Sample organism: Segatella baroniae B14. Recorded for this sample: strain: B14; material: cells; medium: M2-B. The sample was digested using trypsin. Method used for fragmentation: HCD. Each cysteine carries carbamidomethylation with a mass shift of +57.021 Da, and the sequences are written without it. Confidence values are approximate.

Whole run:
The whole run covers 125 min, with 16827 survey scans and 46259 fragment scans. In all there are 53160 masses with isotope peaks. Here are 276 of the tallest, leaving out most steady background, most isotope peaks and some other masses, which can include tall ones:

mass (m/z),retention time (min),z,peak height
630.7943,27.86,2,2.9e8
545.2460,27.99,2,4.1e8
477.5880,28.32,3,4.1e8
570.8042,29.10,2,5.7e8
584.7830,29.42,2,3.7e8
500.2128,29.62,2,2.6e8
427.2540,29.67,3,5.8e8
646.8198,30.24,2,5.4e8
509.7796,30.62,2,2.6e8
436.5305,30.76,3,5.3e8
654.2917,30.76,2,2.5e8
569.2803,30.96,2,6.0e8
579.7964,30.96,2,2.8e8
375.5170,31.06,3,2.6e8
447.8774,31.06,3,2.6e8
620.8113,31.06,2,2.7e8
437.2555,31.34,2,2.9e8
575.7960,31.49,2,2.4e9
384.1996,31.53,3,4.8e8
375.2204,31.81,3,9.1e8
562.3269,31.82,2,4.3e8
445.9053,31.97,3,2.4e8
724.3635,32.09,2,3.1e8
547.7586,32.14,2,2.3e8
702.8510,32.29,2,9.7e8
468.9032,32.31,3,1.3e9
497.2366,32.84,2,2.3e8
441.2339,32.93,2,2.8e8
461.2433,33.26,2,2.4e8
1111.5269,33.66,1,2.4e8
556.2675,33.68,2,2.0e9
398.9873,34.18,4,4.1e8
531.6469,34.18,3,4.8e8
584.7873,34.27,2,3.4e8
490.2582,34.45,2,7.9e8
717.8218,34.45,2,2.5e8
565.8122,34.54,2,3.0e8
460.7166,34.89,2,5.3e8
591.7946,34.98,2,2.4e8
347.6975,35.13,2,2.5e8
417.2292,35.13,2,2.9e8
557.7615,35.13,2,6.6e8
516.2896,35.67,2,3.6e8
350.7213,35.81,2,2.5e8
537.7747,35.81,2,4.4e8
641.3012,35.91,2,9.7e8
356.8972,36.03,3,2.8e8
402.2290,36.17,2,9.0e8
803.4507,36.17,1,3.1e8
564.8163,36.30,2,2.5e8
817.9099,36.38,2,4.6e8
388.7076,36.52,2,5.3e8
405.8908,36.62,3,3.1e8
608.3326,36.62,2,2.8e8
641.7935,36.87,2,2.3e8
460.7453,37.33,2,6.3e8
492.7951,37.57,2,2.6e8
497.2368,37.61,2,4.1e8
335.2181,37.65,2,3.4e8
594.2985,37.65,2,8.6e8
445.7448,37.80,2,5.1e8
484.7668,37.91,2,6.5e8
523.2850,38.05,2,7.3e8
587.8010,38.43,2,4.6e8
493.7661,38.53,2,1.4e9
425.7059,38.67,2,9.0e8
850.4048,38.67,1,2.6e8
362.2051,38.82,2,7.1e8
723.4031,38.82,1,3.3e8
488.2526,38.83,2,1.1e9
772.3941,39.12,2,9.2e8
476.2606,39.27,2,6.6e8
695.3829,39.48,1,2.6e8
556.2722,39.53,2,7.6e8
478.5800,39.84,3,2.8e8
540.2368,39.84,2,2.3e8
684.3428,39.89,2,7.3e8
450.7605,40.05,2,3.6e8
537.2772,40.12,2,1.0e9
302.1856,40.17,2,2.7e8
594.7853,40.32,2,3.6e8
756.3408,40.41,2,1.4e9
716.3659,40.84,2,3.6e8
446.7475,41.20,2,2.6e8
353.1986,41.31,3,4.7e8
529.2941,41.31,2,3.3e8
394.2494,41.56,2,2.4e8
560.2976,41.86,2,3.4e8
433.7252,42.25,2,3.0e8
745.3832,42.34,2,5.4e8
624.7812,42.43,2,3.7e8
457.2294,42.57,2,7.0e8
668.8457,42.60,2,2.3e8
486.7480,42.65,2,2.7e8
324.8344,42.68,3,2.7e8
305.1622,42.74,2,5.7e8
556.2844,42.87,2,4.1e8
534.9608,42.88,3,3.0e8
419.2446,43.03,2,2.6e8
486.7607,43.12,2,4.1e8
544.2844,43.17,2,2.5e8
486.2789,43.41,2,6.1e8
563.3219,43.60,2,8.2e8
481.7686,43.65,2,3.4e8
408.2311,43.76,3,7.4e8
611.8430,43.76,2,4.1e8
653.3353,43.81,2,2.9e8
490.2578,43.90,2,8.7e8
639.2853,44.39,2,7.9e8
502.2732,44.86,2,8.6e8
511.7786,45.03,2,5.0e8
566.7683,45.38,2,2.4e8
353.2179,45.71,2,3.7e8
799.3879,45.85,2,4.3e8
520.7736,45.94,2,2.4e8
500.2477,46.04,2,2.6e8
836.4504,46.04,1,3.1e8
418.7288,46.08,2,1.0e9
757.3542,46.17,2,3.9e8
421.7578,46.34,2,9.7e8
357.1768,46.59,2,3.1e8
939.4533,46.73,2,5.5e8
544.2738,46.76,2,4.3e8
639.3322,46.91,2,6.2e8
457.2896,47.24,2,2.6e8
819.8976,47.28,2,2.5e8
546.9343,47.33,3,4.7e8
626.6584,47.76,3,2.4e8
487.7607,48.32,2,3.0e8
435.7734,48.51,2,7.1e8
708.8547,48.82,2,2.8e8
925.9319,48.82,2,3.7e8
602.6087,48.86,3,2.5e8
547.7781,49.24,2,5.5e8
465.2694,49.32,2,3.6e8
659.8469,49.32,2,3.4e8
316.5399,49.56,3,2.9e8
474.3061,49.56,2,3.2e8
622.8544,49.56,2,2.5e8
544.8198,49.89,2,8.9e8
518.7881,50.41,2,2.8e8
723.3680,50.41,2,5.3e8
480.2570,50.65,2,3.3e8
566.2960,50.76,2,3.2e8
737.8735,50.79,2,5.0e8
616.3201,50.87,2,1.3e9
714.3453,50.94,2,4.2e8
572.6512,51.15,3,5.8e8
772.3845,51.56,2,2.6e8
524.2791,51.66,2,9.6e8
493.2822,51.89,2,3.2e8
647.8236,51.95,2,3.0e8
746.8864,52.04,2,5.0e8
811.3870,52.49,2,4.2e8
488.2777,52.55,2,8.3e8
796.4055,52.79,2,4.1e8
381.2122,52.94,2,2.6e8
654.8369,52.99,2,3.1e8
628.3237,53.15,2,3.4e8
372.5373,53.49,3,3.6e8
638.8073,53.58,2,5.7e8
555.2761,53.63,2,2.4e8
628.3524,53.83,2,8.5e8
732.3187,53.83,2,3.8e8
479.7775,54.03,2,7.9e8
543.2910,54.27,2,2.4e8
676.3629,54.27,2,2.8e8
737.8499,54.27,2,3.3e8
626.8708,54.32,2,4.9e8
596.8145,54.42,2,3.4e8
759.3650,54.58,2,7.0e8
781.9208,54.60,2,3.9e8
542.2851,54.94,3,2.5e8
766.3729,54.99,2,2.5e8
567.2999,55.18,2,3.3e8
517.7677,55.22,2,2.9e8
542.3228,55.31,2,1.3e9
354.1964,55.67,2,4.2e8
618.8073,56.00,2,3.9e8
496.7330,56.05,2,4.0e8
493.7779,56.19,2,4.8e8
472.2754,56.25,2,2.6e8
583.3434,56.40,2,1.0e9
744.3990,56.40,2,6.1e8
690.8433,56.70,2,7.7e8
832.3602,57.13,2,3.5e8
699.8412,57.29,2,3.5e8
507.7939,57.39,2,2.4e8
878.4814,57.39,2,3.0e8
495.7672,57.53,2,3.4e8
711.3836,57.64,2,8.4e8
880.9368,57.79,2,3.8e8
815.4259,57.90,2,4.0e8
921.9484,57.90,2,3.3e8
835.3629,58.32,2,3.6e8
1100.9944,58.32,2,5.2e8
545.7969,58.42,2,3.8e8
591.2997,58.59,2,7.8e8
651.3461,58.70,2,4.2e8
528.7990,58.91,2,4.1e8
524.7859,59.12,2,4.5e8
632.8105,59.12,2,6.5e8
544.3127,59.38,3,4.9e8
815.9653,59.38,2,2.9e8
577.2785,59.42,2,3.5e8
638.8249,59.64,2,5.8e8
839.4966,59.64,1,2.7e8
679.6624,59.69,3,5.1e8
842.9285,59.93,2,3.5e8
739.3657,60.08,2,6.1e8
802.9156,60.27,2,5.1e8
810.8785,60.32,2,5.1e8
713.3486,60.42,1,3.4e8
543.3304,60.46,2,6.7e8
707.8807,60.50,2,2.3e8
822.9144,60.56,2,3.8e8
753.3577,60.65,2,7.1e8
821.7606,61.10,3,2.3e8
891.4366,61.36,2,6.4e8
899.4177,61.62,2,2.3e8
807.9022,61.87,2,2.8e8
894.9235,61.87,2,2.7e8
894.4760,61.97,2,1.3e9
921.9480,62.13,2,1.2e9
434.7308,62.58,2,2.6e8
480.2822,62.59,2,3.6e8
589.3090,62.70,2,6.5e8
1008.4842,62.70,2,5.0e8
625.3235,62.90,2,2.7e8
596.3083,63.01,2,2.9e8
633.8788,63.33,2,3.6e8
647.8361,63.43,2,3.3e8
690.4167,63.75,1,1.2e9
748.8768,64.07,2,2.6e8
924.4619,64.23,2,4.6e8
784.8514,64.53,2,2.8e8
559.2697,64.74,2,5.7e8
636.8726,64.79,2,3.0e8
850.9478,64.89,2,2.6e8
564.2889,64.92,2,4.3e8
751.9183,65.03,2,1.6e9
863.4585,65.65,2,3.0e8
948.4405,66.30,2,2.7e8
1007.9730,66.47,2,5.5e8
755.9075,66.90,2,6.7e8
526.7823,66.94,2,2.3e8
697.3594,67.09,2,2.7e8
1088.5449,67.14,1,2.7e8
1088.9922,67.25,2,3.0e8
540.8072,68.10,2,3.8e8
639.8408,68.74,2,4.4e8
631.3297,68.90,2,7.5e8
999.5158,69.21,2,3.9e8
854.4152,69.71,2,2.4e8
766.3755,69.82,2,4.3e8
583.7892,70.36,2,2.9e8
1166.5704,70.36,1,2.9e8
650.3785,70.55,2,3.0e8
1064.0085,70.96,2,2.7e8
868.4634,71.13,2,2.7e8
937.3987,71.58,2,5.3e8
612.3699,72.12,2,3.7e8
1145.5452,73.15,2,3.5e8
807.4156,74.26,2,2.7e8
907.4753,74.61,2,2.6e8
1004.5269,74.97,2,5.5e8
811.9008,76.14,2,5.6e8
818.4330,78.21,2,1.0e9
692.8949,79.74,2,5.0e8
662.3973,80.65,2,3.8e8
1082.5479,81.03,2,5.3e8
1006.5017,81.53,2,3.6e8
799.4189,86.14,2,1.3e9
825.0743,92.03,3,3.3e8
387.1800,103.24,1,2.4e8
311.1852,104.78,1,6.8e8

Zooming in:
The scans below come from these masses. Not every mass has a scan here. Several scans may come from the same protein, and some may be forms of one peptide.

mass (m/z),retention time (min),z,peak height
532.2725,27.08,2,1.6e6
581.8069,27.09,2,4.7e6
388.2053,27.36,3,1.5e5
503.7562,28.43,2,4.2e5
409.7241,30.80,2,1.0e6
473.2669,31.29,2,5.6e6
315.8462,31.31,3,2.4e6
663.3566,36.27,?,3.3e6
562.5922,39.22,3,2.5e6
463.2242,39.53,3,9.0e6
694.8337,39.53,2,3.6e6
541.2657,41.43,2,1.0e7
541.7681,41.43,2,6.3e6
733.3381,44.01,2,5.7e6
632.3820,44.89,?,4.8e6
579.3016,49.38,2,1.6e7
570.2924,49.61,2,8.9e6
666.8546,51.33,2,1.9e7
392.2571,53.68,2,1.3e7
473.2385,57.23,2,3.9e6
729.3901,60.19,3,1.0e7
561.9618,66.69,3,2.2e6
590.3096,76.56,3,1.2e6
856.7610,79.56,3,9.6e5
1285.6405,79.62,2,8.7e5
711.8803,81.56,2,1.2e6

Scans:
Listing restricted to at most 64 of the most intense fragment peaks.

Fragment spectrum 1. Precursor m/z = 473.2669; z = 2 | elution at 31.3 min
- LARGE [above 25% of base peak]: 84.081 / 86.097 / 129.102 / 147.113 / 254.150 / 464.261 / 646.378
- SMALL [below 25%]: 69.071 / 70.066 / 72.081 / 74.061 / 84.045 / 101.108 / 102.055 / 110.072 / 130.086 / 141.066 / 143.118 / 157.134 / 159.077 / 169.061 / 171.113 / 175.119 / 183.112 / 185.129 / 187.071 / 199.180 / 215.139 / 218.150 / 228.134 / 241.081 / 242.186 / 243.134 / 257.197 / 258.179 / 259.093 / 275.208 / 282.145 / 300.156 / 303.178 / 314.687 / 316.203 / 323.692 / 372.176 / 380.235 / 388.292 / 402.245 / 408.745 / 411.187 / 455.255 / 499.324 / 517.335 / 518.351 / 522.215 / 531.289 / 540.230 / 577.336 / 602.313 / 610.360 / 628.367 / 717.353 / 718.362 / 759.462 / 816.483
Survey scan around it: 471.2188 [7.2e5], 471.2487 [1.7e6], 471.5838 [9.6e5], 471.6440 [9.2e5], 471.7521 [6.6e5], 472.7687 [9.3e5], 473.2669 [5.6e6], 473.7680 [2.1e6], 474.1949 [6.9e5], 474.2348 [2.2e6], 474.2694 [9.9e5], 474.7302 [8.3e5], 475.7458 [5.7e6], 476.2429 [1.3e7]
Fragment annotation:
* 147.113 = y1 +K
* 275.208 = y2 +K
* 388.292 = y3 +I
* 517.335 = y4 +E
* 646.378 = y5 +E
* 323.692 = y5++
* 759.462 = y6 +I
* 380.235 = y6++
* 816.483 = y7 +G
* 408.745 = y7++
* 187.071 = b2 +EG
* 300.156 = b3 +I
* 129.102 = y1-H2O
* 130.086 = y1-NH3
* 257.197 = y2-H2O
* 258.179 = y2-NH3
* 499.324 = y4-H2O
* 628.367 = y5-H2O
* 314.687 = y5-H2O++
* 169.061 = b2-H2O
* 282.145 = b3-H2O
* 411.187 = b4-H2O
* 540.230 = b5-H2O
* 102.055 = a1
* 159.077 = a2
* 464.261 = precursor-H2O++
* 143.118 = int(GI-CO)
* 171.113 = int(GI)
* 215.139 = int(IE-CO)
* 241.081 = int(EE-H2O)
* 242.186 = int(IK)
* 243.134 = int(IE)
* 259.093 = int(EE)
* 372.176 = int(IEE)
* 84.045 = E-H2O immonium
* 84.081 = K-NH3 immonium
* 86.097 = L/I immonium
* 101.108 = K immonium
Candidate: EGIEEIKK
Assignment confidence: 0.99
From: Acyl-(Acyl-carrier-protein)-UDP-N-acetylglucosamine O-acyltransferase (lpxA, D8DWV3, Segatella baroniae)

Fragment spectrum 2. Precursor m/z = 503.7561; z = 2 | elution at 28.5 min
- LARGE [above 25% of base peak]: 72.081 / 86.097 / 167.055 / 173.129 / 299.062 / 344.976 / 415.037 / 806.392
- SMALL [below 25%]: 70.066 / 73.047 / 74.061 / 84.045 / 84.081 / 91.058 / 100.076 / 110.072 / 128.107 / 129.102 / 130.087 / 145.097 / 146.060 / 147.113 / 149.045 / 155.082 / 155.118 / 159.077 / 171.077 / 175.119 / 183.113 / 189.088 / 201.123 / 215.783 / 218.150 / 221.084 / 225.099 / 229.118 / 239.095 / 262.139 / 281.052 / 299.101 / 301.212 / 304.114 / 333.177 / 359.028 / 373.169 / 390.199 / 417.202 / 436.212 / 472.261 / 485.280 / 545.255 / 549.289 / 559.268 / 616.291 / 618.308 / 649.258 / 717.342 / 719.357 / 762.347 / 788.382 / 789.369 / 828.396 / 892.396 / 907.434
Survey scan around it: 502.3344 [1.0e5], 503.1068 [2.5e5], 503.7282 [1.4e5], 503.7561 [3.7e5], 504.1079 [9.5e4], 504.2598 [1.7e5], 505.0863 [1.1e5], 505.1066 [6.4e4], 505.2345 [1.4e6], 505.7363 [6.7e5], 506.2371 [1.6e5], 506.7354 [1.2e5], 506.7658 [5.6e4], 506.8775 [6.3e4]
Fragment annotation:
* 147.113 = y1 +K
* 262.139 = y2 +D
* 390.199 = y3 +Q
* 618.308 = y5 +DL
* 719.357 = y6 +T
* 806.392 = y7 +S
* 907.434 = y8 +T
* 201.123 = b2 +VT
* 129.102 = y1-H2O
* 130.087 = y1-NH3
* 373.169 = y3-NH3
* 788.382 = y7-H2O
* 789.369 = y7-NH3
* 183.113 = b2-H2O
* 173.129 = a2
* 304.114 = int(STD)
* 72.081 = V immonium
* 74.061 = T immonium
* 84.045 = Q-NH3 immonium
* 84.081 = K-NH3 immonium
* 86.097 = L/I immonium
Candidate: VTSTDLQDK
Assignment confidence: 0.99
From: TonB-dependent receptor (PBR_1565, D8DU05, Segatella baroniae)

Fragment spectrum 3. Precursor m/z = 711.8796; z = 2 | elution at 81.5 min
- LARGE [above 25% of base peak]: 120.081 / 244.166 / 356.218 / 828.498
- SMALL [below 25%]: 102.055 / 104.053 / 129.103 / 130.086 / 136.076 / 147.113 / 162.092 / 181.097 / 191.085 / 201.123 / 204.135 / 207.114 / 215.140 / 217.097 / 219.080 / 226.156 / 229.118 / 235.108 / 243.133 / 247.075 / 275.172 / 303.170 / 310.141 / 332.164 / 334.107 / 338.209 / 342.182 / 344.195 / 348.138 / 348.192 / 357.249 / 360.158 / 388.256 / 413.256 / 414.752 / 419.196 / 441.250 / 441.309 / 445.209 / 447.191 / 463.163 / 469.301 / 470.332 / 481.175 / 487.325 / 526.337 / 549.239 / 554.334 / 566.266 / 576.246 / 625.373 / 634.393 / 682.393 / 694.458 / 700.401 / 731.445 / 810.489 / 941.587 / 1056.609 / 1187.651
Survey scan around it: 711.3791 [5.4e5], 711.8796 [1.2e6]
Fragment annotation:
* 147.113 = y1 +K
* 204.135 = y2 +G
* 275.172 = y3 +A
* 388.256 = y4 +I
* 487.325 = y5 +V
* 634.393 = y6 +F
* 731.445 = y7 +P
* 828.498 = y8 +P
* 414.752 = y8++
* 941.587 = y9 +I
* 1056.609 = y10 +D
* 1187.651 = y11 +M
* 235.108 = b2 +FS
* 481.175 = b4 +MD
* 129.103 = y1-H2O
* 130.086 = y1-NH3
* 217.097 = b2-H2O
* 348.138 = b3-H2O
* 463.163 = b4-H2O
* 576.246 = b5-H2O
* 207.114 = a2
* 191.085 = int(SM-CO)
* 201.123 = int(DI-CO)
* 219.080 = int(SM)
* 229.118 = int(DI)
* 247.075 = int(MD)
* 334.107 = int(SMD)
* 342.182 = int(PPF)
* 344.195 = int(PFV)
* 360.158 = int(MDI)
* 441.250 = int(PPFV)
* 447.191 = int(SMDI)
* 554.334 = int(PPFVI)
* 625.373 = int(PPFVIA)
* 104.053 = M immonium
* 120.081 = F immonium
Candidate: FSMDIPPFVIAGK isolated at M+1
Assignment confidence: 0.99
From: Acyl-(Acyl-carrier-protein)-UDP-N-acetylglucosamine O-acyltransferase (lpxA, D8DWV3, Segatella baroniae)

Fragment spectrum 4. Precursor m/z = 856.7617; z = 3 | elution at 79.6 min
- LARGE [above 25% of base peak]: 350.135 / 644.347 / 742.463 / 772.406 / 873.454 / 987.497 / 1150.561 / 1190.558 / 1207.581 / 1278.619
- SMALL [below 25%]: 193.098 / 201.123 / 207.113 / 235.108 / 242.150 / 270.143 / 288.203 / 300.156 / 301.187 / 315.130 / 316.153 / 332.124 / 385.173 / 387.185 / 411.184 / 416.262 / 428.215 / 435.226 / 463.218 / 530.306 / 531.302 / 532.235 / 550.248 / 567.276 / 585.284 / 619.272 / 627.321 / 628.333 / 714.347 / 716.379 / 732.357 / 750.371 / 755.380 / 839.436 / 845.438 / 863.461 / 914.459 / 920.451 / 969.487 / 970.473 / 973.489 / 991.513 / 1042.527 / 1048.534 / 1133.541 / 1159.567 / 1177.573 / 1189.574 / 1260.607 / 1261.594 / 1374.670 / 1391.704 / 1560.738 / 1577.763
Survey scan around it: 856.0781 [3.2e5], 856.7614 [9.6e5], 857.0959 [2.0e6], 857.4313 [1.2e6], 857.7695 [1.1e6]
Fragment annotation:
* 288.203 = y2 +IR
* 416.262 = y3 +Q
* 530.306 = y4 +N
* 644.347 = y5 +N
* 772.406 = y6 +Q
* 873.454 = y7 +T
* 987.497 = y8 +N
* 1150.561 = y9 +Y
* 1207.581 = y10 +G
* 1278.619 = y11 +A
* 1391.704 = y12 +I
* 1577.763 = y14 +GE
* 235.108 = b2 +FS
* 350.135 = b3 +D
* 463.218 = b4 +L
* 550.248 = b5 +S
* 750.371 = b7 +SL
* 991.513 = b9 +LQ
* 1048.534 = b10 +G
* 1177.573 = b11 +E
* 627.321 = y5-NH3
* 755.380 = y6-NH3
* 969.487 = y8-H2O
* 970.473 = y8-NH3
* 1133.541 = y9-NH3
* 567.276 = y9-NH3++
* 1189.574 = y10-H2O
* 1190.558 = y10-NH3
* 1260.607 = y11-H2O
* 1261.594 = y11-NH3
* 1374.670 = y12-NH3
* 1560.738 = y14-NH3
* 332.124 = b3-H2O
* 532.235 = b5-H2O
* 619.272 = b6-H2O
* 732.357 = b7-H2O
* 845.438 = b8-H2O
* 1159.567 = b11-H2O
* 207.113 = a2
* 435.226 = a4
* 201.123 = int(LS)
* 242.150 = int(LQ)
* 300.156 = int(GEI)
* 315.130 = int(QGE)
* 316.153 = int(SDL)
* 428.215 = int(LQGE)
Candidate: FSDLSSLLQGEIAGYNTQNNQIR
Assignment confidence: 0.99
From: TonB-dependent receptor (PBR_1565, D8DU05, Segatella baroniae)

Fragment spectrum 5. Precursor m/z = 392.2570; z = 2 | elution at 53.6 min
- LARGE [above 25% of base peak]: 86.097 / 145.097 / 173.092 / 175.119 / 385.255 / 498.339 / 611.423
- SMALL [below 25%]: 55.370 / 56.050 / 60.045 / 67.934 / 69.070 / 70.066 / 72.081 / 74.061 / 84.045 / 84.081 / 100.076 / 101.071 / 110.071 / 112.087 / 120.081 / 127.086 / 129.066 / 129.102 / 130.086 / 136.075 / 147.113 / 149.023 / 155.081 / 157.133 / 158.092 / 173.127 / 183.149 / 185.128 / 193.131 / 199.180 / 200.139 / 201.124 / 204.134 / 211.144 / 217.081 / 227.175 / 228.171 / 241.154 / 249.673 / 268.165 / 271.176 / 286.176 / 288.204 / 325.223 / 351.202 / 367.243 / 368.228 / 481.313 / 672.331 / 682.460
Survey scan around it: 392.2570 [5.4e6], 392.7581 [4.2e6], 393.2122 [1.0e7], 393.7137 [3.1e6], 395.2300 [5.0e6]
Fragment annotation:
* 175.119 = y1 +R
* 288.204 = y2 +L
* 385.255 = y3 +P
* 498.339 = y4 +I
* 249.673 = y4++
* 611.423 = y5 +I
* 682.460 = y6 +A
* 173.092 = b2 +TA
* 286.176 = b3 +I
* 158.092 = y1-NH3
* 271.176 = y2-NH3
* 367.243 = y3-H2O
* 368.228 = y3-NH3
* 481.313 = y4-NH3
* 155.081 = b2-H2O
* 268.165 = b3-H2O
* 74.061 = a1
* 145.097 = a2
* 157.133 = int(AI-CO)
* 183.149 = int(IP-CO)
* 185.128 = int(AI)
* 199.180 = int(II-CO)
* 211.144 = int(IP)
* 227.175 = int(II)
* 70.066 = P immonium
* 86.097 = L/I immonium
* 112.087 = R-NH3 immonium
Candidate: TAIIPLR
Assignment confidence: 0.99
From: TonB-dependent receptor (PBR_1565, D8DU05, Segatella baroniae)

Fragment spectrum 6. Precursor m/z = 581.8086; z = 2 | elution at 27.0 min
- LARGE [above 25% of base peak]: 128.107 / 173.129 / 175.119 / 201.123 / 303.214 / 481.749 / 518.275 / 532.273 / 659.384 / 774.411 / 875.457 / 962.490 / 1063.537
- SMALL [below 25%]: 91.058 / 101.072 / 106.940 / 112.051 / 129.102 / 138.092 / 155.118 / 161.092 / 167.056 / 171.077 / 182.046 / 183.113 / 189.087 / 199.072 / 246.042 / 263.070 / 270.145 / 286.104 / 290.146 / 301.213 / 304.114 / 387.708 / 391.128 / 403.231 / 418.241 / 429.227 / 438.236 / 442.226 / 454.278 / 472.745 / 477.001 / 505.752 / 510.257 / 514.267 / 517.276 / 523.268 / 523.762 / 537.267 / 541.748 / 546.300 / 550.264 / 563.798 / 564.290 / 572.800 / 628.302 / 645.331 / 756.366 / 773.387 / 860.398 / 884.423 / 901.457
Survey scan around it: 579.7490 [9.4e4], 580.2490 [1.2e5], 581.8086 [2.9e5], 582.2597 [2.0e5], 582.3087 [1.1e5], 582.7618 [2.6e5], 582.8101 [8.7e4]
Against scan 2, this peptide measures about 156.10 Da heavier. The peaks in common include scan 2's b2. Moved by the same mass: scan 2's y1 to 303.214 (y2 here), y2 to 418.241 (y3 here), y3 to 546.300 (y4 here), y5 to 774.411 (y6 here), y6 to 875.457 (y7 here).
Fragment annotation:
* 175.119 = y1 +R
* 303.214 = y2 +K
* 418.241 = y3 +D
* 546.300 = y4 +Q
* 659.384 = y5 +L
* 774.411 = y6 +D
* 387.708 = y6++
* 875.457 = y7 +T
* 438.236 = y7++
* 962.490 = y8 +S
* 481.749 = y8++
* 1063.537 = y9 +T
* 532.273 = y9++
* 201.123 = b2 +VT
* 860.398 = b8
* 429.227 = y7-H2O++
* 472.745 = y8-H2O++
* 523.268 = y9-H2O++
* 523.762 = y9-NH3++
* 183.113 = b2-H2O
* 270.145 = b3-H2O
* 173.129 = a2
* 572.800 = precursor-H2O++
* 161.092 = int(TS-CO)
* 171.077 = int(TS-H2O)
* 189.087 = int(TS)
* 286.104 = int(STD-H2O)
* 304.114 = int(STD)
* 101.072 = Q immonium
Candidate: VTSTDLQDKR
Assignment confidence: 0.99
From: TonB-dependent receptor (PBR_1565, D8DU05, Segatella baroniae)
Looks chimeric with: DM(ox)QQQNLDR (2+, m/z 582.26): b2 263.070, y2 290.146, b3 391.128, y3 403.231, y4 517.276, y5 645.331, y6 773.387

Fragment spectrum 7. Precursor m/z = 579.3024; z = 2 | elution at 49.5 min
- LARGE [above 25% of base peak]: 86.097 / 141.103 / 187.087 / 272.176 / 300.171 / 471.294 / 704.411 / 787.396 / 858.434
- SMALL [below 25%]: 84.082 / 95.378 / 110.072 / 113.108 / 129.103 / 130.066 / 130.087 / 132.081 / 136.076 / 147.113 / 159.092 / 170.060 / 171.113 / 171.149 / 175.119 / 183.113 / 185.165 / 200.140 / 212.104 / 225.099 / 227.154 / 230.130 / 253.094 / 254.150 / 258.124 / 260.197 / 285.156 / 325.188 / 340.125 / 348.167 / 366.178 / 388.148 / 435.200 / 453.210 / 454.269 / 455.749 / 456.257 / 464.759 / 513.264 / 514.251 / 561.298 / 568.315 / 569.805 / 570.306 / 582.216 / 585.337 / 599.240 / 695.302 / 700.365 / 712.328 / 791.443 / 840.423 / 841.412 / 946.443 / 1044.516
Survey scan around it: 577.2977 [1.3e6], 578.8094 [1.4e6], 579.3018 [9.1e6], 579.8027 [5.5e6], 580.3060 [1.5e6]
Fragment annotation:
* 147.113 = y1 +K
* 260.197 = y2 +L
* 471.294 = y4 +PN
* 585.337 = y5 +N
* 700.365 = y6 +D
* 787.396 = y7 +S
* 858.434 = y8 +A
* 1044.516 = y9 +W
* 300.171 = b2 +LW
* 129.103 = y1-H2O
* 130.087 = y1-NH3
* 454.269 = y4-NH3
* 568.315 = y5-NH3
* 840.423 = y8-H2O
* 841.412 = y8-NH3
* 514.251 = y9-NH3++
* 272.176 = a2
* 212.104 = int(NP)
* 230.130 = int(WA-CO)
* 258.124 = int(WA)
* 325.188 = int(PNL)
* 388.148 = int(ASDN)
* 84.082 = K-NH3 immonium
* 86.097 = L/I immonium
* 159.092 = W immonium
Candidate: LWASDNPNLK
Assignment confidence: 0.99
From: TonB-dependent receptor (PBR_1565, D8DU05, Segatella baroniae)

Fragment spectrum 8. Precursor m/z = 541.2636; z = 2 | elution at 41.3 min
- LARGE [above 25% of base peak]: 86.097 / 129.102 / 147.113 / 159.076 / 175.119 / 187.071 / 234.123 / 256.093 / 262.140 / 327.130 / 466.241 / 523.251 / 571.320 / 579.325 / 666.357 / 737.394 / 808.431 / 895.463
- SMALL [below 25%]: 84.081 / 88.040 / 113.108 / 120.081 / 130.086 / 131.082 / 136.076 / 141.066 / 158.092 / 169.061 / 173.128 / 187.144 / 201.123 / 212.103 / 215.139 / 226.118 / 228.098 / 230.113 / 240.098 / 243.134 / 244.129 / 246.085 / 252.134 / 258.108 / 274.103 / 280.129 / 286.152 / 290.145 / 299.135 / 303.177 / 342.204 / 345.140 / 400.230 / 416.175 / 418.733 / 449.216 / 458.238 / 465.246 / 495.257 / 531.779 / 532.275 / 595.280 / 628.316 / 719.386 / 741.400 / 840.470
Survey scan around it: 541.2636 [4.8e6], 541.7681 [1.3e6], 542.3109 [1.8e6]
Fragment annotation:
* 175.119 = y1 +R
* 303.177 = y3 +GA
* 466.241 = y4 +Y
* 579.325 = y5 +I
* 666.357 = y6 +S
* 737.394 = y7 +A
* 808.431 = y8 +A
* 895.463 = y9 +S
* 187.071 = b2 +DA
* 274.103 = b3 +S
* 345.140 = b4 +A
* 416.175 = b5 +A
* 158.092 = y1-NH3
* 286.152 = y3-NH3
* 449.216 = y4-NH3
* 719.386 = y7-H2O
* 169.061 = b2-H2O
* 256.093 = b3-H2O
* 327.130 = b4-H2O
* 88.040 = a1
* 159.076 = a2
* 173.128 = int(SI-CO)
* 201.123 = int(SI)
* 212.103 = int(ASA-H2O)
* 230.113 = int(ASA)
* 86.097 = L/I immonium
* 136.076 = Y immonium
Candidate: DASAASIYGAR
Assignment confidence: 0.90
From: TonB-dependent receptor (PBR_1565, D8DU05, Segatella baroniae)
Looks chimeric with: IEVINNPGAR (2+, m/z 541.80): b2 243.134, b3 342.204, y4 400.230, y6 628.316, y7 741.400, y8 840.470

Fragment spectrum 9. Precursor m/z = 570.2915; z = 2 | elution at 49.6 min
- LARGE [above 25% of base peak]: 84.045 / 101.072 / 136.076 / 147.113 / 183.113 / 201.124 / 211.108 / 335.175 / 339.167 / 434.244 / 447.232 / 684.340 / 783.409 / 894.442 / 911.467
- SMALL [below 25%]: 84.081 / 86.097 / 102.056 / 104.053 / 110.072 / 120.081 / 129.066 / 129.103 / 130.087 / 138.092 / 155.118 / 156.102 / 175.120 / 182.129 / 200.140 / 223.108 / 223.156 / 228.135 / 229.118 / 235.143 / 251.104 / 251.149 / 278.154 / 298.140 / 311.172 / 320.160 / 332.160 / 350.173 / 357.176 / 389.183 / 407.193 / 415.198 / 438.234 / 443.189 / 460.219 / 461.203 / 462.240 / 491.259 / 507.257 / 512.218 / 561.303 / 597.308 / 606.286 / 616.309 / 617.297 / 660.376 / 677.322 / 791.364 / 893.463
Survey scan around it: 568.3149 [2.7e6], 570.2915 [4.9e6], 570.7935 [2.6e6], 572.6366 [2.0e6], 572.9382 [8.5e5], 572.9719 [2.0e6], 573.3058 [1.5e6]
Fragment annotation:
* 147.113 = y1 +K
* 278.154 = y2 +M
* 335.175 = y3 +G
* 434.244 = y4 +V
* 597.308 = y5 +Y
* 684.340 = y6 +S
* 783.409 = y7 +V
* 911.467 = y8 +Q
* 229.118 = b2 +EV
* 357.176 = b3 +Q
* 129.103 = y1-H2O
* 130.087 = y1-NH3
* 893.463 = y8-H2O
* 894.442 = y8-NH3
* 447.232 = y8-H2O++
* 211.108 = b2-H2O
* 339.167 = b3-H2O
* 438.234 = b4-H2O
* 102.056 = a1
* 201.124 = a2
* 200.140 = int(VQ-CO)
* 223.108 = int(SY-CO)
* 228.135 = int(VQ)
* 251.104 = int(SY)
* 320.160 = int(YVG)
* 332.160 = int(VSY-H2O)
* 350.173 = int(VSY)
* 407.193 = int(SYVG)
* 84.045 = E-H2O immonium
* 84.081 = K-NH3 immonium
* 101.072 = Q immonium
* 104.053 = M immonium
* 136.076 = Y immonium
Candidate: EVQVSYVGMK
Assignment confidence: 0.99
From: TonB-dependent receptor (PBR_1565, D8DU05, Segatella baroniae)

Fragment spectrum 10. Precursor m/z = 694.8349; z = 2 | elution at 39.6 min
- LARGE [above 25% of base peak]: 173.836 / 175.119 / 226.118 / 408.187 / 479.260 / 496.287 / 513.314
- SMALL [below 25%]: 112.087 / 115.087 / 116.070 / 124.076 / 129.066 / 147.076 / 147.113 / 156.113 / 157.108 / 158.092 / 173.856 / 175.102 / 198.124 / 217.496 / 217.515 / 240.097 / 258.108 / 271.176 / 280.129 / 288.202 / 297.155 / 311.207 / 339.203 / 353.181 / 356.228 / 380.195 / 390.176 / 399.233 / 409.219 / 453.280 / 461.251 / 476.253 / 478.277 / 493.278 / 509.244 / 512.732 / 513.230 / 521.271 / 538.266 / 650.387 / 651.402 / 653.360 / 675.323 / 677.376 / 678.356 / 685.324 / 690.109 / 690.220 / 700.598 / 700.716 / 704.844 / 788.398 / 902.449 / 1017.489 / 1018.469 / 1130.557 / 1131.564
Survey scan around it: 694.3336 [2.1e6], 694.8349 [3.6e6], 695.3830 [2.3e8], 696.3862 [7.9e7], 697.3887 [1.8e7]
Fragment annotation:
* 175.119 = y1 +R
* 409.219 = y3 +AY
* 538.266 = y4 +E
* 675.323 = y5 +H
* 788.398 = y6 +I
* 902.449 = y7 +N
* 1017.489 = y8 +D
* 509.244 = y8++
* 1130.557 = y9 +I
* 258.108 = b2 +EQ
* 157.108 = y1-H2O
* 158.092 = y1-NH3
* 240.097 = b2-H2O
* 353.181 = b3-H2O
* 685.324 = precursor-H2O++
* 380.195 = int(IHE)
* 112.087 = R-NH3 immonium
* 1131.564 = y9 M+1
Candidate: EQIDNIHEAYR isolated at M+1
Assignment confidence: 0.99
From: Acyl-(Acyl-carrier-protein)-UDP-N-acetylglucosamine O-acyltransferase (lpxA, D8DWV3, Segatella baroniae)

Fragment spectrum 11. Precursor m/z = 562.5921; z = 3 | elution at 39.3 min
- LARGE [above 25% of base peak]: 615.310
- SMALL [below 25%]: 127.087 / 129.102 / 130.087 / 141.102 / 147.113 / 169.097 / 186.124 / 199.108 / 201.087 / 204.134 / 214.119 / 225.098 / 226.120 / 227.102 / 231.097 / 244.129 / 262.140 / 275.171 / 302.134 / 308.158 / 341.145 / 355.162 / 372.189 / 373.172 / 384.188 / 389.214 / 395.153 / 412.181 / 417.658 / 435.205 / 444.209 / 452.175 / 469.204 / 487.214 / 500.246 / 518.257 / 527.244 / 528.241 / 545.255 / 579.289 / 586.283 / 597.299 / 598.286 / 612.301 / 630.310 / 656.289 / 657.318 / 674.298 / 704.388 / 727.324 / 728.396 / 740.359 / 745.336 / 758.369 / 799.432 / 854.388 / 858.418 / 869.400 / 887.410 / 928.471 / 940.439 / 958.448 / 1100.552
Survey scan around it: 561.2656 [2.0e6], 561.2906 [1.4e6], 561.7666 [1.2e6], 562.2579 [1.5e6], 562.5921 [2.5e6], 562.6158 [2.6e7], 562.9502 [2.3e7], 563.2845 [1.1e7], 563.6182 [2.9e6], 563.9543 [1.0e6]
Fragment annotation:
* 147.113 = y1 +K
* 262.140 = y2 +D
* 704.388 = y6
* 225.098 = b2 +SH
* 417.658 = b7++
* 129.102 = y1-H2O
* 130.087 = y1-NH3
* 244.129 = y2-H2O
* 373.172 = y3-H2O
Candidate: SHENDNHFVLTEDK isolated at M+1
Assignment confidence: 0.80
From: TonB-dependent receptor (PBR_1565, D8DU05, Segatella baroniae), if the peptide is right

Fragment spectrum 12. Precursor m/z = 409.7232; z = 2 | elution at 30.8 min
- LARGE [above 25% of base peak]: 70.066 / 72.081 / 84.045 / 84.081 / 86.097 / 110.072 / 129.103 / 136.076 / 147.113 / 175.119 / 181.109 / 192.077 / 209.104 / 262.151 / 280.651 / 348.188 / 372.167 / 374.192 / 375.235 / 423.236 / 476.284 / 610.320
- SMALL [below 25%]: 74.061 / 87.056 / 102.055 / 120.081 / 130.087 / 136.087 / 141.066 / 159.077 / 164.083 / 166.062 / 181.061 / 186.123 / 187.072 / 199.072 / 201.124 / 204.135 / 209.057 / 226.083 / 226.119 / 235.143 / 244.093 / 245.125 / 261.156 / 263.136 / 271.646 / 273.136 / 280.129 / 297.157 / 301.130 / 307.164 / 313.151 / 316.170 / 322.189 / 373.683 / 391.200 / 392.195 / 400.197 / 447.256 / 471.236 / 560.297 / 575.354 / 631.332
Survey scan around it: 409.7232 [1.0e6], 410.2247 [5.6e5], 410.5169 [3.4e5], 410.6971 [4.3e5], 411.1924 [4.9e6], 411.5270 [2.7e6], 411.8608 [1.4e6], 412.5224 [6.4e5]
Fragment annotation:
* 175.119 = y1 +R
* 262.151 = y2 +S
* 375.235 = y3 +I
* 476.284 = y4 +T
* 575.354 = y5 +V
* 244.093 = b2 +EN
* 245.125 = y2-NH3
* 226.083 = b2-H2O
* 102.055 = a1
* 72.081 = V immonium
* 74.061 = T immonium
* 84.045 = E-H2O immonium
* 86.097 = L/I immonium
* 87.056 = N immonium
Candidate: ENVTISR
Assignment confidence: 0.99
From: Acyl-(Acyl-carrier-protein)-UDP-N-acetylglucosamine O-acyltransferase (lpxA, D8DWV3, Segatella baroniae)

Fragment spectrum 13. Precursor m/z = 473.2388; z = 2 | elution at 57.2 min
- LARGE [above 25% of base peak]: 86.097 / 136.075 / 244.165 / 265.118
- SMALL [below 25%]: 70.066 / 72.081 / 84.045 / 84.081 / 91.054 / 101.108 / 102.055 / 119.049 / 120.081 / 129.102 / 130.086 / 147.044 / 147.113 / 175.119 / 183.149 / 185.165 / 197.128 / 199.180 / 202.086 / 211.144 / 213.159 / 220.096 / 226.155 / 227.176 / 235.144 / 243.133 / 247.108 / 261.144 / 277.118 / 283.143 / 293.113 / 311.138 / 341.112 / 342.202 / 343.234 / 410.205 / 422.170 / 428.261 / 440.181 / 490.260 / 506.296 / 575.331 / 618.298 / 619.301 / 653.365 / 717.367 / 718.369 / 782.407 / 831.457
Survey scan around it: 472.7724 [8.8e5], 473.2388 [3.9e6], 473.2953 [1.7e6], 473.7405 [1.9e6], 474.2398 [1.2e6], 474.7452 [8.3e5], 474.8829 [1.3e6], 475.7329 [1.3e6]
Fragment annotation:
* 147.113 = y1 +K
* 244.165 = y2 +P
* 343.234 = y3 +V
* 506.296 = y4 +Y
* 653.365 = y5 +F
* 782.407 = y6 +E
* 293.113 = b2 +YE
* 440.181 = b3 +F
* 129.102 = y1-H2O
* 130.086 = y1-NH3
* 226.155 = y2-H2O
* 422.170 = b3-H2O
* 265.118 = a2
* 197.128 = int(VP)
* 277.118 = int(EF)
* 283.143 = int(FY-CO)
* 311.138 = int(FY)
* 410.205 = int(FYV)
* 70.066 = P immonium
* 72.081 = V immonium
* 84.045 = E-H2O immonium
* 84.081 = K-NH3 immonium
* 101.108 = K immonium
* 102.055 = E immonium
* 120.081 = F immonium
* 136.075 = Y immonium
Candidate: YEFYVPK
Assignment confidence: 0.99
From: TonB-dependent receptor (PBR_1565, D8DU05, Segatella baroniae)

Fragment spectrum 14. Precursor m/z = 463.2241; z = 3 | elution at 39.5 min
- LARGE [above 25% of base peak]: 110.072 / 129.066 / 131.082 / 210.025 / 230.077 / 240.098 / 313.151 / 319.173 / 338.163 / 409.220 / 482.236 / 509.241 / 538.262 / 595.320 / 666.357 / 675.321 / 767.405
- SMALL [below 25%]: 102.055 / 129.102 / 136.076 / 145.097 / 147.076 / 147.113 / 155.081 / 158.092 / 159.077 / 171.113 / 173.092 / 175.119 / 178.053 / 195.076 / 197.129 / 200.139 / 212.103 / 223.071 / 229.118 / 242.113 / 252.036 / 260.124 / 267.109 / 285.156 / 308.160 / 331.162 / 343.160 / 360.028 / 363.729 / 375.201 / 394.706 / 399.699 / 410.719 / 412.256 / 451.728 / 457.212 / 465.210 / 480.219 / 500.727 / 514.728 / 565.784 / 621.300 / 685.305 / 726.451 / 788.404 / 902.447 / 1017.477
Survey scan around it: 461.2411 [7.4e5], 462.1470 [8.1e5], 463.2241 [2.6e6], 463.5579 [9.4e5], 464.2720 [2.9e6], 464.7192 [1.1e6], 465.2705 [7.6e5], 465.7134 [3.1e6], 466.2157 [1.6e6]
Fragment annotation:
* 175.119 = y1 +R
* 409.220 = y3 +AY
* 538.262 = y4 +E
* 675.321 = y5 +H
* 338.163 = y5++
* 788.404 = y6 +I
* 394.706 = y6++
* 902.447 = y7 +N
* 451.728 = y7++
* 1017.477 = y8 +D
* 509.241 = y8++
* 565.784 = y9++ +I
* 158.092 = y1-NH3
* 500.727 = y8-NH3++
* 621.300 = y10-NH3++
* 240.098 = b2-H2O
* 102.055 = a1
* 343.160 = int(IDN)
* 480.219 = int(DNIH)
* 110.072 = H immonium
* 136.076 = Y immonium
Candidate: EQIDNIHEAYR
Assignment confidence: 0.99
From: Acyl-(Acyl-carrier-protein)-UDP-N-acetylglucosamine O-acyltransferase (lpxA, D8DWV3, Segatella baroniae)

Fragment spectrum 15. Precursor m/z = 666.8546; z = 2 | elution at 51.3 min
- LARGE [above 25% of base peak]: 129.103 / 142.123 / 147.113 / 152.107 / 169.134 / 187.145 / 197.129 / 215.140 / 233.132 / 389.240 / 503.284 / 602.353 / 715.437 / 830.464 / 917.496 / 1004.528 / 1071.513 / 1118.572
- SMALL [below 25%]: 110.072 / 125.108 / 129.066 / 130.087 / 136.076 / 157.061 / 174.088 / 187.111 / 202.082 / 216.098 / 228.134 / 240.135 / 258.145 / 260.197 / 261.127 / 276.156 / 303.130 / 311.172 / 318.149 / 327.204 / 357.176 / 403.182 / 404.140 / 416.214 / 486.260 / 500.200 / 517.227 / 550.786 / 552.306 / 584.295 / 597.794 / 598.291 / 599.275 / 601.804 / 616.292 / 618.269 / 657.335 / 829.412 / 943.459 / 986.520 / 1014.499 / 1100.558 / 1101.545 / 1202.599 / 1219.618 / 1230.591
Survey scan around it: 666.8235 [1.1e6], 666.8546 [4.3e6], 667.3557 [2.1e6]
Fragment annotation:
* 147.113 = y1 +K
* 276.156 = y2 +E
* 389.240 = y3 +L
* 503.284 = y4 +N
* 602.353 = y5 +V
* 715.437 = y6 +I
* 830.464 = y7 +D
* 917.496 = y8 +S
* 1004.528 = y9 +S
* 1118.572 = y10 +N
* 1219.618 = y11 +T
* 215.140 = b2 +LT
* 416.214 = b4 +NS
* 618.269 = b6 +SD
* 129.103 = y1-H2O
* 130.087 = y1-NH3
* 258.145 = y2-H2O
* 486.260 = y4-NH3
* 986.520 = y9-H2O
* 1100.558 = y10-H2O
* 1101.545 = y10-NH3
* 550.786 = y10-H2O++
* 1202.599 = y11-NH3
* 601.804 = y11-NH3++
* 197.129 = b2-H2O
* 311.172 = b3-H2O
* 187.145 = a2
* 174.088 = int(NS-CO)
* 202.082 = int(NS)
* 216.098 = int(TN)
* 228.134 = int(NL)
* 303.130 = int(TNS)
* 327.204 = int(IVN)
* 357.176 = int(NLE)
* 403.182 = int(SSDI)
* 404.140 = int(NSSD)
Candidate: LTNSSDIVNLEK
Assignment confidence: 0.99
From: TonB-dependent receptor (PBR_1565, D8DU05, Segatella baroniae)

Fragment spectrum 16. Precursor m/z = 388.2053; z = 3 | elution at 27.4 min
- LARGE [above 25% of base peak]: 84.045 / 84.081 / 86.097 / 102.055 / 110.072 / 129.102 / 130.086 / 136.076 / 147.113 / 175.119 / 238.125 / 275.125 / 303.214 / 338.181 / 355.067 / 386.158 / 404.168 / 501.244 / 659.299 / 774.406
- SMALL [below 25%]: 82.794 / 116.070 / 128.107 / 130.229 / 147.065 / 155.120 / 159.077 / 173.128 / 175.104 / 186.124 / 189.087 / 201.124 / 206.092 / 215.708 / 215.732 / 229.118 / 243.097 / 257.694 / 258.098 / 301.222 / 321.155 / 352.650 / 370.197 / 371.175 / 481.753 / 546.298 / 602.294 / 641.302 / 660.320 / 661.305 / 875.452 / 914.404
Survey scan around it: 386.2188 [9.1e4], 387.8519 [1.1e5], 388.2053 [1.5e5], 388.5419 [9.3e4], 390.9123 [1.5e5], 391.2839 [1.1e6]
The same neutral mass as scan 6, in a different charge state and at about the same time. Shared peaks include that scan's b2, y1, y2, y4, y6, y7 and y8++.
Fragment annotation:
* 175.119 = y1 +R
* 303.214 = y2 +K
* 546.298 = y4 +QD
* 774.406 = y6 +DL
* 875.452 = y7 +T
* 481.753 = y8++ +S
* 201.124 = b2 +VT
* 173.128 = a2
* 84.045 = Q-NH3 immonium
* 84.081 = K-NH3 immonium
* 86.097 = L/I immonium
Candidate: VTSTDLQDKR
Assignment confidence: 0.99
From: TonB-dependent receptor (PBR_1565, D8DU05, Segatella baroniae)

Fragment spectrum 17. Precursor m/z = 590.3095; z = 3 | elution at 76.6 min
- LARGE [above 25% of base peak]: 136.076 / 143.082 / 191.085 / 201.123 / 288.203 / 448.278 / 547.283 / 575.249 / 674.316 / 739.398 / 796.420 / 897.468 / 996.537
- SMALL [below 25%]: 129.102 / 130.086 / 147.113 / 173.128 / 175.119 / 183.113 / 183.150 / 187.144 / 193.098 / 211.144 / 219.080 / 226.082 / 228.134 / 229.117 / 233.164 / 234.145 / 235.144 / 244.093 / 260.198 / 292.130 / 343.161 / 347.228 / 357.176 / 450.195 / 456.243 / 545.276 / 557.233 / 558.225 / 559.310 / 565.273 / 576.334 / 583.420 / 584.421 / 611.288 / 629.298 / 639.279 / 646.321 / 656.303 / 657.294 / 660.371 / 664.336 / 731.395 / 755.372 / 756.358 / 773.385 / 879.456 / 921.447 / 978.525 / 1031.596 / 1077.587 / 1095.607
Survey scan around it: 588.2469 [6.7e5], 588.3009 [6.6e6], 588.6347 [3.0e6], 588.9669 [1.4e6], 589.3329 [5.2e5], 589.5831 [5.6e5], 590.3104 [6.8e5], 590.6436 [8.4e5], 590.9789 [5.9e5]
Fragment annotation:
* 147.113 = y1 +K
* 234.145 = y2 +S
* 347.228 = y3 +L
* 448.278 = y4 +T
* 576.334 = y5 +Q
* 739.398 = y6 +Y
* 796.420 = y7 +G
* 897.468 = y8 +T
* 996.537 = y9 +V
* 1095.607 = y10 +V
* 219.080 = b2 +SM
* 575.249 = b5 +LNE
* 674.316 = b6 +V
* 773.385 = b7 +V
* 129.102 = y1-H2O
* 130.086 = y1-NH3
* 559.310 = y5-NH3
* 879.456 = y8-H2O
* 978.525 = y9-H2O
* 1077.587 = y10-H2O
* 557.233 = b5-H2O
* 558.225 = b5-NH3
* 656.303 = b6-H2O
* 657.294 = b6-NH3
* 755.372 = b7-H2O
* 756.358 = b7-NH3
* 191.085 = a2
* 646.321 = a6
* 173.128 = int(VT-CO)
* 183.113 = int(VT-H2O)
* 201.123 = int(VT)
* 226.082 = int(NE-H2O)
* 228.134 = int(LN)
* 229.117 = int(EV)
* 244.093 = int(NE)
* 292.130 = int(YQ)
* 343.161 = int(NEV)
* 357.176 = int(LNE)
* 450.195 = int(TGYQ)
* 456.243 = int(LNEV)
* 136.076 = Y immonium
Candidate: SMLNEVVVTGYQTLSK
Assignment confidence: 0.99
From: TonB-dependent receptor (PBR_1565, D8DU05, Segatella baroniae)

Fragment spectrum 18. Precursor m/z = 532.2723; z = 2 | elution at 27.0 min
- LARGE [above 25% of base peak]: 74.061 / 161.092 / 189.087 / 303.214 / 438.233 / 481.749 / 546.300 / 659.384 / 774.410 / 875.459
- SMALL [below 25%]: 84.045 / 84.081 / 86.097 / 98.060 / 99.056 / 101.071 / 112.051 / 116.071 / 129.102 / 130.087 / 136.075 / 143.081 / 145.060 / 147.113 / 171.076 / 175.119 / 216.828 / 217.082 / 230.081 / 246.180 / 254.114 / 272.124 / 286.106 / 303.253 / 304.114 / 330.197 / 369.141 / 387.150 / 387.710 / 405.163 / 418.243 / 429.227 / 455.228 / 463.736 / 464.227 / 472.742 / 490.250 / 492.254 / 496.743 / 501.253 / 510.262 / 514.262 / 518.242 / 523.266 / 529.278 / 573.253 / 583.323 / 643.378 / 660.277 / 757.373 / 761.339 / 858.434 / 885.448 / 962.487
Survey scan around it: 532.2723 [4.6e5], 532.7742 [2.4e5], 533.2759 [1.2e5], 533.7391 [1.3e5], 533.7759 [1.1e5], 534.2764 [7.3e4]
Compared with scan 16, the neutral mass is about 99.06 Da lighter. Recurring here: scan 16's y1, y2, y4, y6, y7 and y8++.
Fragment annotation:
* 175.119 = y1 +R
* 303.214 = y2 +K
* 418.243 = y3 +D
* 546.300 = y4 +Q
* 659.384 = y5 +L
* 330.197 = y5++
* 774.410 = y6 +D
* 387.710 = y6++
* 875.459 = y7 +T
* 438.233 = y7++
* 962.487 = y8 +S
* 481.749 = y8++
* 189.087 = b2 +TS
* 405.163 = b4 +TD
* 518.242 = b5 +L
* 761.339 = b7 +QD
* 529.278 = y4-NH3
* 858.434 = y7-NH3
* 429.227 = y7-H2O++
* 472.742 = y8-H2O++
* 171.076 = b2-H2O
* 272.124 = b3-H2O
* 387.150 = b4-H2O
* 74.061 = a1
* 161.092 = a2
* 490.250 = a5
* 523.266 = precursor-H2O++
* 217.082 = int(TD)
* 286.106 = int(STD-H2O)
* 304.114 = int(STD)
* 84.045 = Q-NH3 immonium
* 84.081 = K-NH3 immonium
* 86.097 = L/I immonium
* 101.071 = Q immonium
Candidate: TSTDLQDKR
Assignment confidence: 0.99
From: TonB-dependent receptor (PBR_1565, D8DU05, Segatella baroniae)

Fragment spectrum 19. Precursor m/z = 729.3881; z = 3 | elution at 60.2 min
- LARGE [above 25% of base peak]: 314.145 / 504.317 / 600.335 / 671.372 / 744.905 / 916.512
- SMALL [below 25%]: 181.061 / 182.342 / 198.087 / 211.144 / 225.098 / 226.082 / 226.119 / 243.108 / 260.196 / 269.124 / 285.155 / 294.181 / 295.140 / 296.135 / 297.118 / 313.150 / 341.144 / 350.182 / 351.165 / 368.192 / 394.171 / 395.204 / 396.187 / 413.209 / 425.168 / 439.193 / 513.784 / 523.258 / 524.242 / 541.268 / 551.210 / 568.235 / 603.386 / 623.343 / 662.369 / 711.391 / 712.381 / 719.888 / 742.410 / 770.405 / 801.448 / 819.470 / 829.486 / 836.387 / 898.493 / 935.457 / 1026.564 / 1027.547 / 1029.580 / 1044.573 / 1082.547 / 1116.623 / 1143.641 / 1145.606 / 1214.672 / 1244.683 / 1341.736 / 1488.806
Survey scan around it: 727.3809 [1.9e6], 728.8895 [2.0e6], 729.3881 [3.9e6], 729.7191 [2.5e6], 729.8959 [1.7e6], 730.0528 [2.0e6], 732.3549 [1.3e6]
Fragment annotation:
* 260.196 = y2 +LK
* 600.335 = y5 +PQD
* 916.512 = y8 +STK
* 1116.623 = y10 +SI
* 1244.683 = y12 +GA
* 1341.736 = y13 +P
* 671.372 = y13++
* 1488.806 = y14 +F
* 744.905 = y14++
* 801.448 = y15++ +I
* 285.155 = b3 +IGN
* 898.493 = y8-H2O
* 662.369 = y13-H2O++
* 439.193 = b5-NH3
* 568.235 = b6-NH3
* 226.119 = int(PGA)
* 313.150 = int(PGAS)
* 341.144 = int(PQD)
Candidate: IGNGNEIFPGASISTKPQDLK
Assignment confidence: 0.99
From: Acyl-(Acyl-carrier-protein)-UDP-N-acetylglucosamine O-acyltransferase (lpxA, D8DWV3, Segatella baroniae)
Looks chimeric with: QNAVQPSEVPIFK (2+, m/z 728.89): b2 243.108, y2 294.181, b3 314.145, y4 504.317, y5 603.386, y9 1044.573, y10 1143.641, y11 1214.672

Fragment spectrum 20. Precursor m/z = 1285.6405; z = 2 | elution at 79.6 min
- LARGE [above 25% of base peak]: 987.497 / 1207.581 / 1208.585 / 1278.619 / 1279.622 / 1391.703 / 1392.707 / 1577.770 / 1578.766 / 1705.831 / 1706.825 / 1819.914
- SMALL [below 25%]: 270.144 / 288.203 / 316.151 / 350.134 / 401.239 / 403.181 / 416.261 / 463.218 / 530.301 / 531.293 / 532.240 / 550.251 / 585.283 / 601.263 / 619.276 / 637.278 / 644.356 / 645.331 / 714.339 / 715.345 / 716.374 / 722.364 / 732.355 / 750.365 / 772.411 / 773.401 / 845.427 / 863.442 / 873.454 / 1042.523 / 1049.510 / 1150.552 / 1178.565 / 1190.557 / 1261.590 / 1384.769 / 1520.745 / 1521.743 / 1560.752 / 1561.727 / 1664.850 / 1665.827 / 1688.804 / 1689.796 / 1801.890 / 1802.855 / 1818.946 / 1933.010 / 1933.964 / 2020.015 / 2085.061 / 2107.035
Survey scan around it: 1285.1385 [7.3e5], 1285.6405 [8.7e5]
Fragment annotation:
* 288.203 = y2 +IR
* 416.261 = y3 +Q
* 530.301 = y4 +N
* 644.356 = y5 +N
* 772.411 = y6 +Q
* 873.454 = y7 +T
* 987.497 = y8 +N
* 1150.552 = y9 +Y
* 1207.581 = y10 +G
* 1278.619 = y11 +A
* 1391.703 = y12 +I
* 1520.745 = y13 +E
* 1577.770 = y14 +G
* 1706.825 = y15 +Q(deam)
* 1819.914 = y16 +L
* 1933.010 = y17 +L
* 2020.015 = y18 +S
* 2107.035 = y19 +S
* 350.134 = b3 +FSD
* 463.218 = b4 +L
* 550.251 = b5 +S
* 637.278 = b6 +S
* 750.365 = b7 +L
* 863.442 = b8 +L
* 1049.510 = b10 +Q(deam)G
* 1178.565 = b11 +E
* 1190.557 = y10-NH3
* 1261.590 = y11-NH3
* 1560.752 = y14-NH3
* 1688.804 = y15-H2O
* 1689.796 = y15-NH3
* 1801.890 = y16-H2O
* 1802.855 = y16-NH3
* 532.240 = b5-H2O
* 619.276 = b6-H2O
* 732.355 = b7-H2O
* 845.427 = b8-H2O
* 316.151 = int(SDL)
* 401.239 = int(LSSL)
* 403.181 = int(SDLS)
* 1208.585 = y10 M+1
* 1279.622 = y11 M+1
* 1392.707 = y12 M+1
* 1521.743 = y13 M+1
* 1578.766 = y14 M+1
Candidate: FSDLSSLLQ(deam)GEIAGYNTQNNQIR isolated at M+1
Assignment confidence: 0.85
From: TonB-dependent receptor (PBR_1565, D8DU05, Segatella baroniae)

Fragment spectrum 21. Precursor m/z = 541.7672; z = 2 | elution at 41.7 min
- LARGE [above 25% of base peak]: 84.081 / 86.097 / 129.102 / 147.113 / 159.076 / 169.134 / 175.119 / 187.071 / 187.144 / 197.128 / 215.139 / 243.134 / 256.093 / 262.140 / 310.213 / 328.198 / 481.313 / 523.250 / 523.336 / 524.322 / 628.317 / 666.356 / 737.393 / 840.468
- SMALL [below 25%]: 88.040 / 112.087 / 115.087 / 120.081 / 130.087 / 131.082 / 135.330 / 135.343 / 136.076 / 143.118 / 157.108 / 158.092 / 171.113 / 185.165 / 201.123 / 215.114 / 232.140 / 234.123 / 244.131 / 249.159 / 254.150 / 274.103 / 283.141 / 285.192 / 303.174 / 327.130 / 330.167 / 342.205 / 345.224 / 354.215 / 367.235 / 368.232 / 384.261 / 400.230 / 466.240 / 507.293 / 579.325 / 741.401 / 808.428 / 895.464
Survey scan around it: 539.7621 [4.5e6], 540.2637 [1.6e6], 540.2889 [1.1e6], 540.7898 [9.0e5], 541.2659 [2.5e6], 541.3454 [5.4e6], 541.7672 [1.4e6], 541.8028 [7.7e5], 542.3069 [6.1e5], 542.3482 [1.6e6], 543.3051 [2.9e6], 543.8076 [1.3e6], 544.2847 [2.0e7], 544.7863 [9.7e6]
Fragment annotation:
* 175.119 = y1 +R
* 303.174 = y3 +GA
* 466.240 = y4 +Y
* 579.325 = y5 +I
* 666.356 = y6 +S
* 737.393 = y7 +A
* 808.428 = y8 +A
* 895.464 = y9 +S
* 187.071 = b2 +DA
* 274.103 = b3 +S
* 157.108 = y1-H2O
* 158.092 = y1-NH3
* 256.093 = b3-H2O
* 327.130 = b4-H2O
* 88.040 = a1
* 159.076 = a2
* 86.097 = L/I immonium
* 112.087 = R-NH3 immonium
* 136.076 = Y immonium
Candidate: DASAASIYGAR isolated at M+1
Assignment confidence: 0.99
From: TonB-dependent receptor (PBR_1565, D8DU05, Segatella baroniae)

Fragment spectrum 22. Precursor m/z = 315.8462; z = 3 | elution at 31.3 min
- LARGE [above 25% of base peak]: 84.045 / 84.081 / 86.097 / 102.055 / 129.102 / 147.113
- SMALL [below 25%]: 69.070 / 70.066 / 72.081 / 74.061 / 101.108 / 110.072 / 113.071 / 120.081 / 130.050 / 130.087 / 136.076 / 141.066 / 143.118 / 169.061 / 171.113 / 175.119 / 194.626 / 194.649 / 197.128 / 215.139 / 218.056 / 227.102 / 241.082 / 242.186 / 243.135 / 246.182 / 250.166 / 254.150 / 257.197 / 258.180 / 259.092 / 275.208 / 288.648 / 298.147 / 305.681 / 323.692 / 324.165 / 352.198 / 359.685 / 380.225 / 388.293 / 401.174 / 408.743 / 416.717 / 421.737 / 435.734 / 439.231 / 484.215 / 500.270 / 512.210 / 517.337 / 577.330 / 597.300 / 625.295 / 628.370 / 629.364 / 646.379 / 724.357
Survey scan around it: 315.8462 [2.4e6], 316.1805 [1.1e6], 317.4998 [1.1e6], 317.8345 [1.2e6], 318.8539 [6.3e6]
Same neutral mass as scan 1, at another charge and at about the same time. Shared peaks include scan 1's y1, y2, y3, y4, y5, y5++ and y7++.
Fragment annotation:
* 147.113 = y1 +K
* 74.061 = y1++
* 275.208 = y2 +K
* 388.293 = y3 +I
* 194.649 = y3++
* 517.337 = y4 +E
* 646.379 = y5 +E
* 323.692 = y5++
* 408.743 = y7++ +GI
* 129.102 = y1-H2O
* 130.087 = y1-NH3
* 257.197 = y2-H2O
* 258.180 = y2-NH3
* 250.166 = y4-H2O++
* 628.370 = y5-H2O
* 169.061 = b2-H2O
* 102.055 = a1
* 143.118 = int(GI-CO)
* 171.113 = int(GI)
* 215.139 = int(IE-CO)
* 241.082 = int(EE-H2O)
* 242.186 = int(IK)
* 243.135 = int(IE)
* 259.092 = int(EE)
* 500.270 = int(EEIK)
* 84.045 = E-H2O immonium
* 84.081 = K-NH3 immonium
* 86.097 = L/I immonium
* 101.108 = K immonium
Candidate: EGIEEIKK
Assignment confidence: 0.99
From: Acyl-(Acyl-carrier-protein)-UDP-N-acetylglucosamine O-acyltransferase (lpxA, D8DWV3, Segatella baroniae)

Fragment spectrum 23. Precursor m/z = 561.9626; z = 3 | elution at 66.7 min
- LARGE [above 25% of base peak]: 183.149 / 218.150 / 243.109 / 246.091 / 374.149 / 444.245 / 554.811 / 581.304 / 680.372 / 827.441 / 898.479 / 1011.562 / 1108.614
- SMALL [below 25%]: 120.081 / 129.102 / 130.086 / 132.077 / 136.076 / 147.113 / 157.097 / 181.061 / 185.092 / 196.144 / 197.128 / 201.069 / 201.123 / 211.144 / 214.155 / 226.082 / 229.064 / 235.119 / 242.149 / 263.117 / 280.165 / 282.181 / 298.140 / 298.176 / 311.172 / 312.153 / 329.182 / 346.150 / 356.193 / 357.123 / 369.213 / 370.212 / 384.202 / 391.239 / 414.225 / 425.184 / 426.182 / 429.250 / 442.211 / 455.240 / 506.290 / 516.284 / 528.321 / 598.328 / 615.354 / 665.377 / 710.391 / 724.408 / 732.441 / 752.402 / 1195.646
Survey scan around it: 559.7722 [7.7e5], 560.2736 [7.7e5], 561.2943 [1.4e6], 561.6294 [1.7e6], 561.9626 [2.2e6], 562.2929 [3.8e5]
Fragment annotation:
* 147.113 = y1 +K
* 218.150 = y2 +A
* 444.245 = y4 +PE
* 581.304 = y5 +H
* 680.372 = y6 +V
* 827.441 = y7 +F
* 414.225 = y7++
* 898.479 = y8 +A
* 1011.562 = y9 +L
* 506.290 = y9++
* 1108.614 = y10 +P
* 554.811 = y10++
* 1195.646 = y11 +S
* 598.328 = y11++
* 246.091 = b2 +MN
* 374.149 = b3 +Q
* 129.102 = y1-H2O
* 130.086 = y1-NH3
* 201.123 = y2-NH3
* 329.182 = y3-H2O
* 710.391 = y13-NH3++
* 229.064 = b2-NH3
* 357.123 = b3-NH3
* 346.150 = a3
* 157.097 = int(SP-CO)
* 183.149 = int(PL-CO)
* 185.092 = int(SP)
* 211.144 = int(PL)
* 214.155 = int(QI-CO)
* 235.119 = int(HP)
* 242.149 = int(QI)
* 243.109 = int(NQ)
* 280.165 = int(ISP-H2O)
* 282.181 = int(PLA)
* 298.140 = int(PEA)
* 298.176 = int(ISP)
* 356.193 = int(NQI)
* 369.213 = int(SPLA)
* 384.202 = int(FVH)
* 429.250 = int(PLAF)
* 455.240 = int(AFVH)
* 528.321 = int(PLAFV)
* 665.377 = int(PLAFVH)
* 120.081 = F immonium
Candidate: MNQISPLAFVHPEAK isolated at M+2
Assignment confidence: 0.99
From: Acyl-(Acyl-carrier-protein)-UDP-N-acetylglucosamine O-acyltransferase (lpxA, D8DWV3, Segatella baroniae)

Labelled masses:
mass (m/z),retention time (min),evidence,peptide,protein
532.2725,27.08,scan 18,TSTDLQDKR,TonB-dependent receptor (D8DU05)
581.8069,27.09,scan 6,VTSTDLQDKR,TonB-dependent receptor (D8DU05)
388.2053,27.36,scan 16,VTSTDLQDKR,TonB-dependent receptor (D8DU05)
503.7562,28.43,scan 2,VTSTDLQDK,TonB-dependent receptor (D8DU05)
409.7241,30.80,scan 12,ENVTISR,lpxA
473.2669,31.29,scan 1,EGIEEIKK,lpxA
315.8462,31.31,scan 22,EGIEEIKK,lpxA
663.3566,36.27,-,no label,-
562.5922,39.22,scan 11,SHENDNHFVLTEDK isolated at M+1 (uncertain),"TonB-dependent receptor (D8DU05), if the peptide is right"
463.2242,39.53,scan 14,EQIDNIHEAYR,lpxA
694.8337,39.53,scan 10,EQIDNIHEAYR isolated at M+1,lpxA
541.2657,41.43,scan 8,DASAASIYGAR,TonB-dependent receptor (D8DU05)
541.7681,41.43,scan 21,DASAASIYGAR isolated at M+1,TonB-dependent receptor (D8DU05)
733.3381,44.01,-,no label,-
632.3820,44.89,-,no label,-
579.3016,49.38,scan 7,LWASDNPNLK,TonB-dependent receptor (D8DU05)
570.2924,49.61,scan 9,EVQVSYVGMK,TonB-dependent receptor (D8DU05)
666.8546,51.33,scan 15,LTNSSDIVNLEK,TonB-dependent receptor (D8DU05)
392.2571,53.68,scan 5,TAIIPLR,TonB-dependent receptor (D8DU05)
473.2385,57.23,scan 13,YEFYVPK,TonB-dependent receptor (D8DU05)
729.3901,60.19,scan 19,IGNGNEIFPGASISTKPQDLK,lpxA
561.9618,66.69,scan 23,MNQISPLAFVHPEAK isolated at M+2,lpxA
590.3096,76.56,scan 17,SMLNEVVVTGYQTLSK,TonB-dependent receptor (D8DU05)
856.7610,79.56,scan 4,FSDLSSLLQGEIAGYNTQNNQIR,TonB-dependent receptor (D8DU05)
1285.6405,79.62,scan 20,FSDLSSLLQ(deam)GEIAGYNTQNNQIR isolated at M+1,TonB-dependent receptor (D8DU05)
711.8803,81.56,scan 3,FSMDIPPFVIAGK isolated at M+1,lpxA

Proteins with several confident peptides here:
- Scans 1, 3, 10, 12, 14, 19, 22 and 23: 6 peptides of Acyl-(Acyl-carrier-protein)-UDP-N-acetylglucosamine O-acyltransferase (lpxA, D8DWV3, Segatella baroniae). These scans cover residues 1-15, 52-72, 90-96, 172-184, 205-215 and 225-232 of its 256 residues.
- Scans 2, 4, 5, 6, 7, 8, 9, 13, 15, 16, 17, 18, 20 and 21: 11 peptides of TonB-dependent receptor (PBR_1565, D8DU05, Segatella baroniae). These scans cover residues 84-90, 94-110, 125-140, 150-182, 233-243 and 282-303 of its 1103 residues. Scan 11 may belong here too.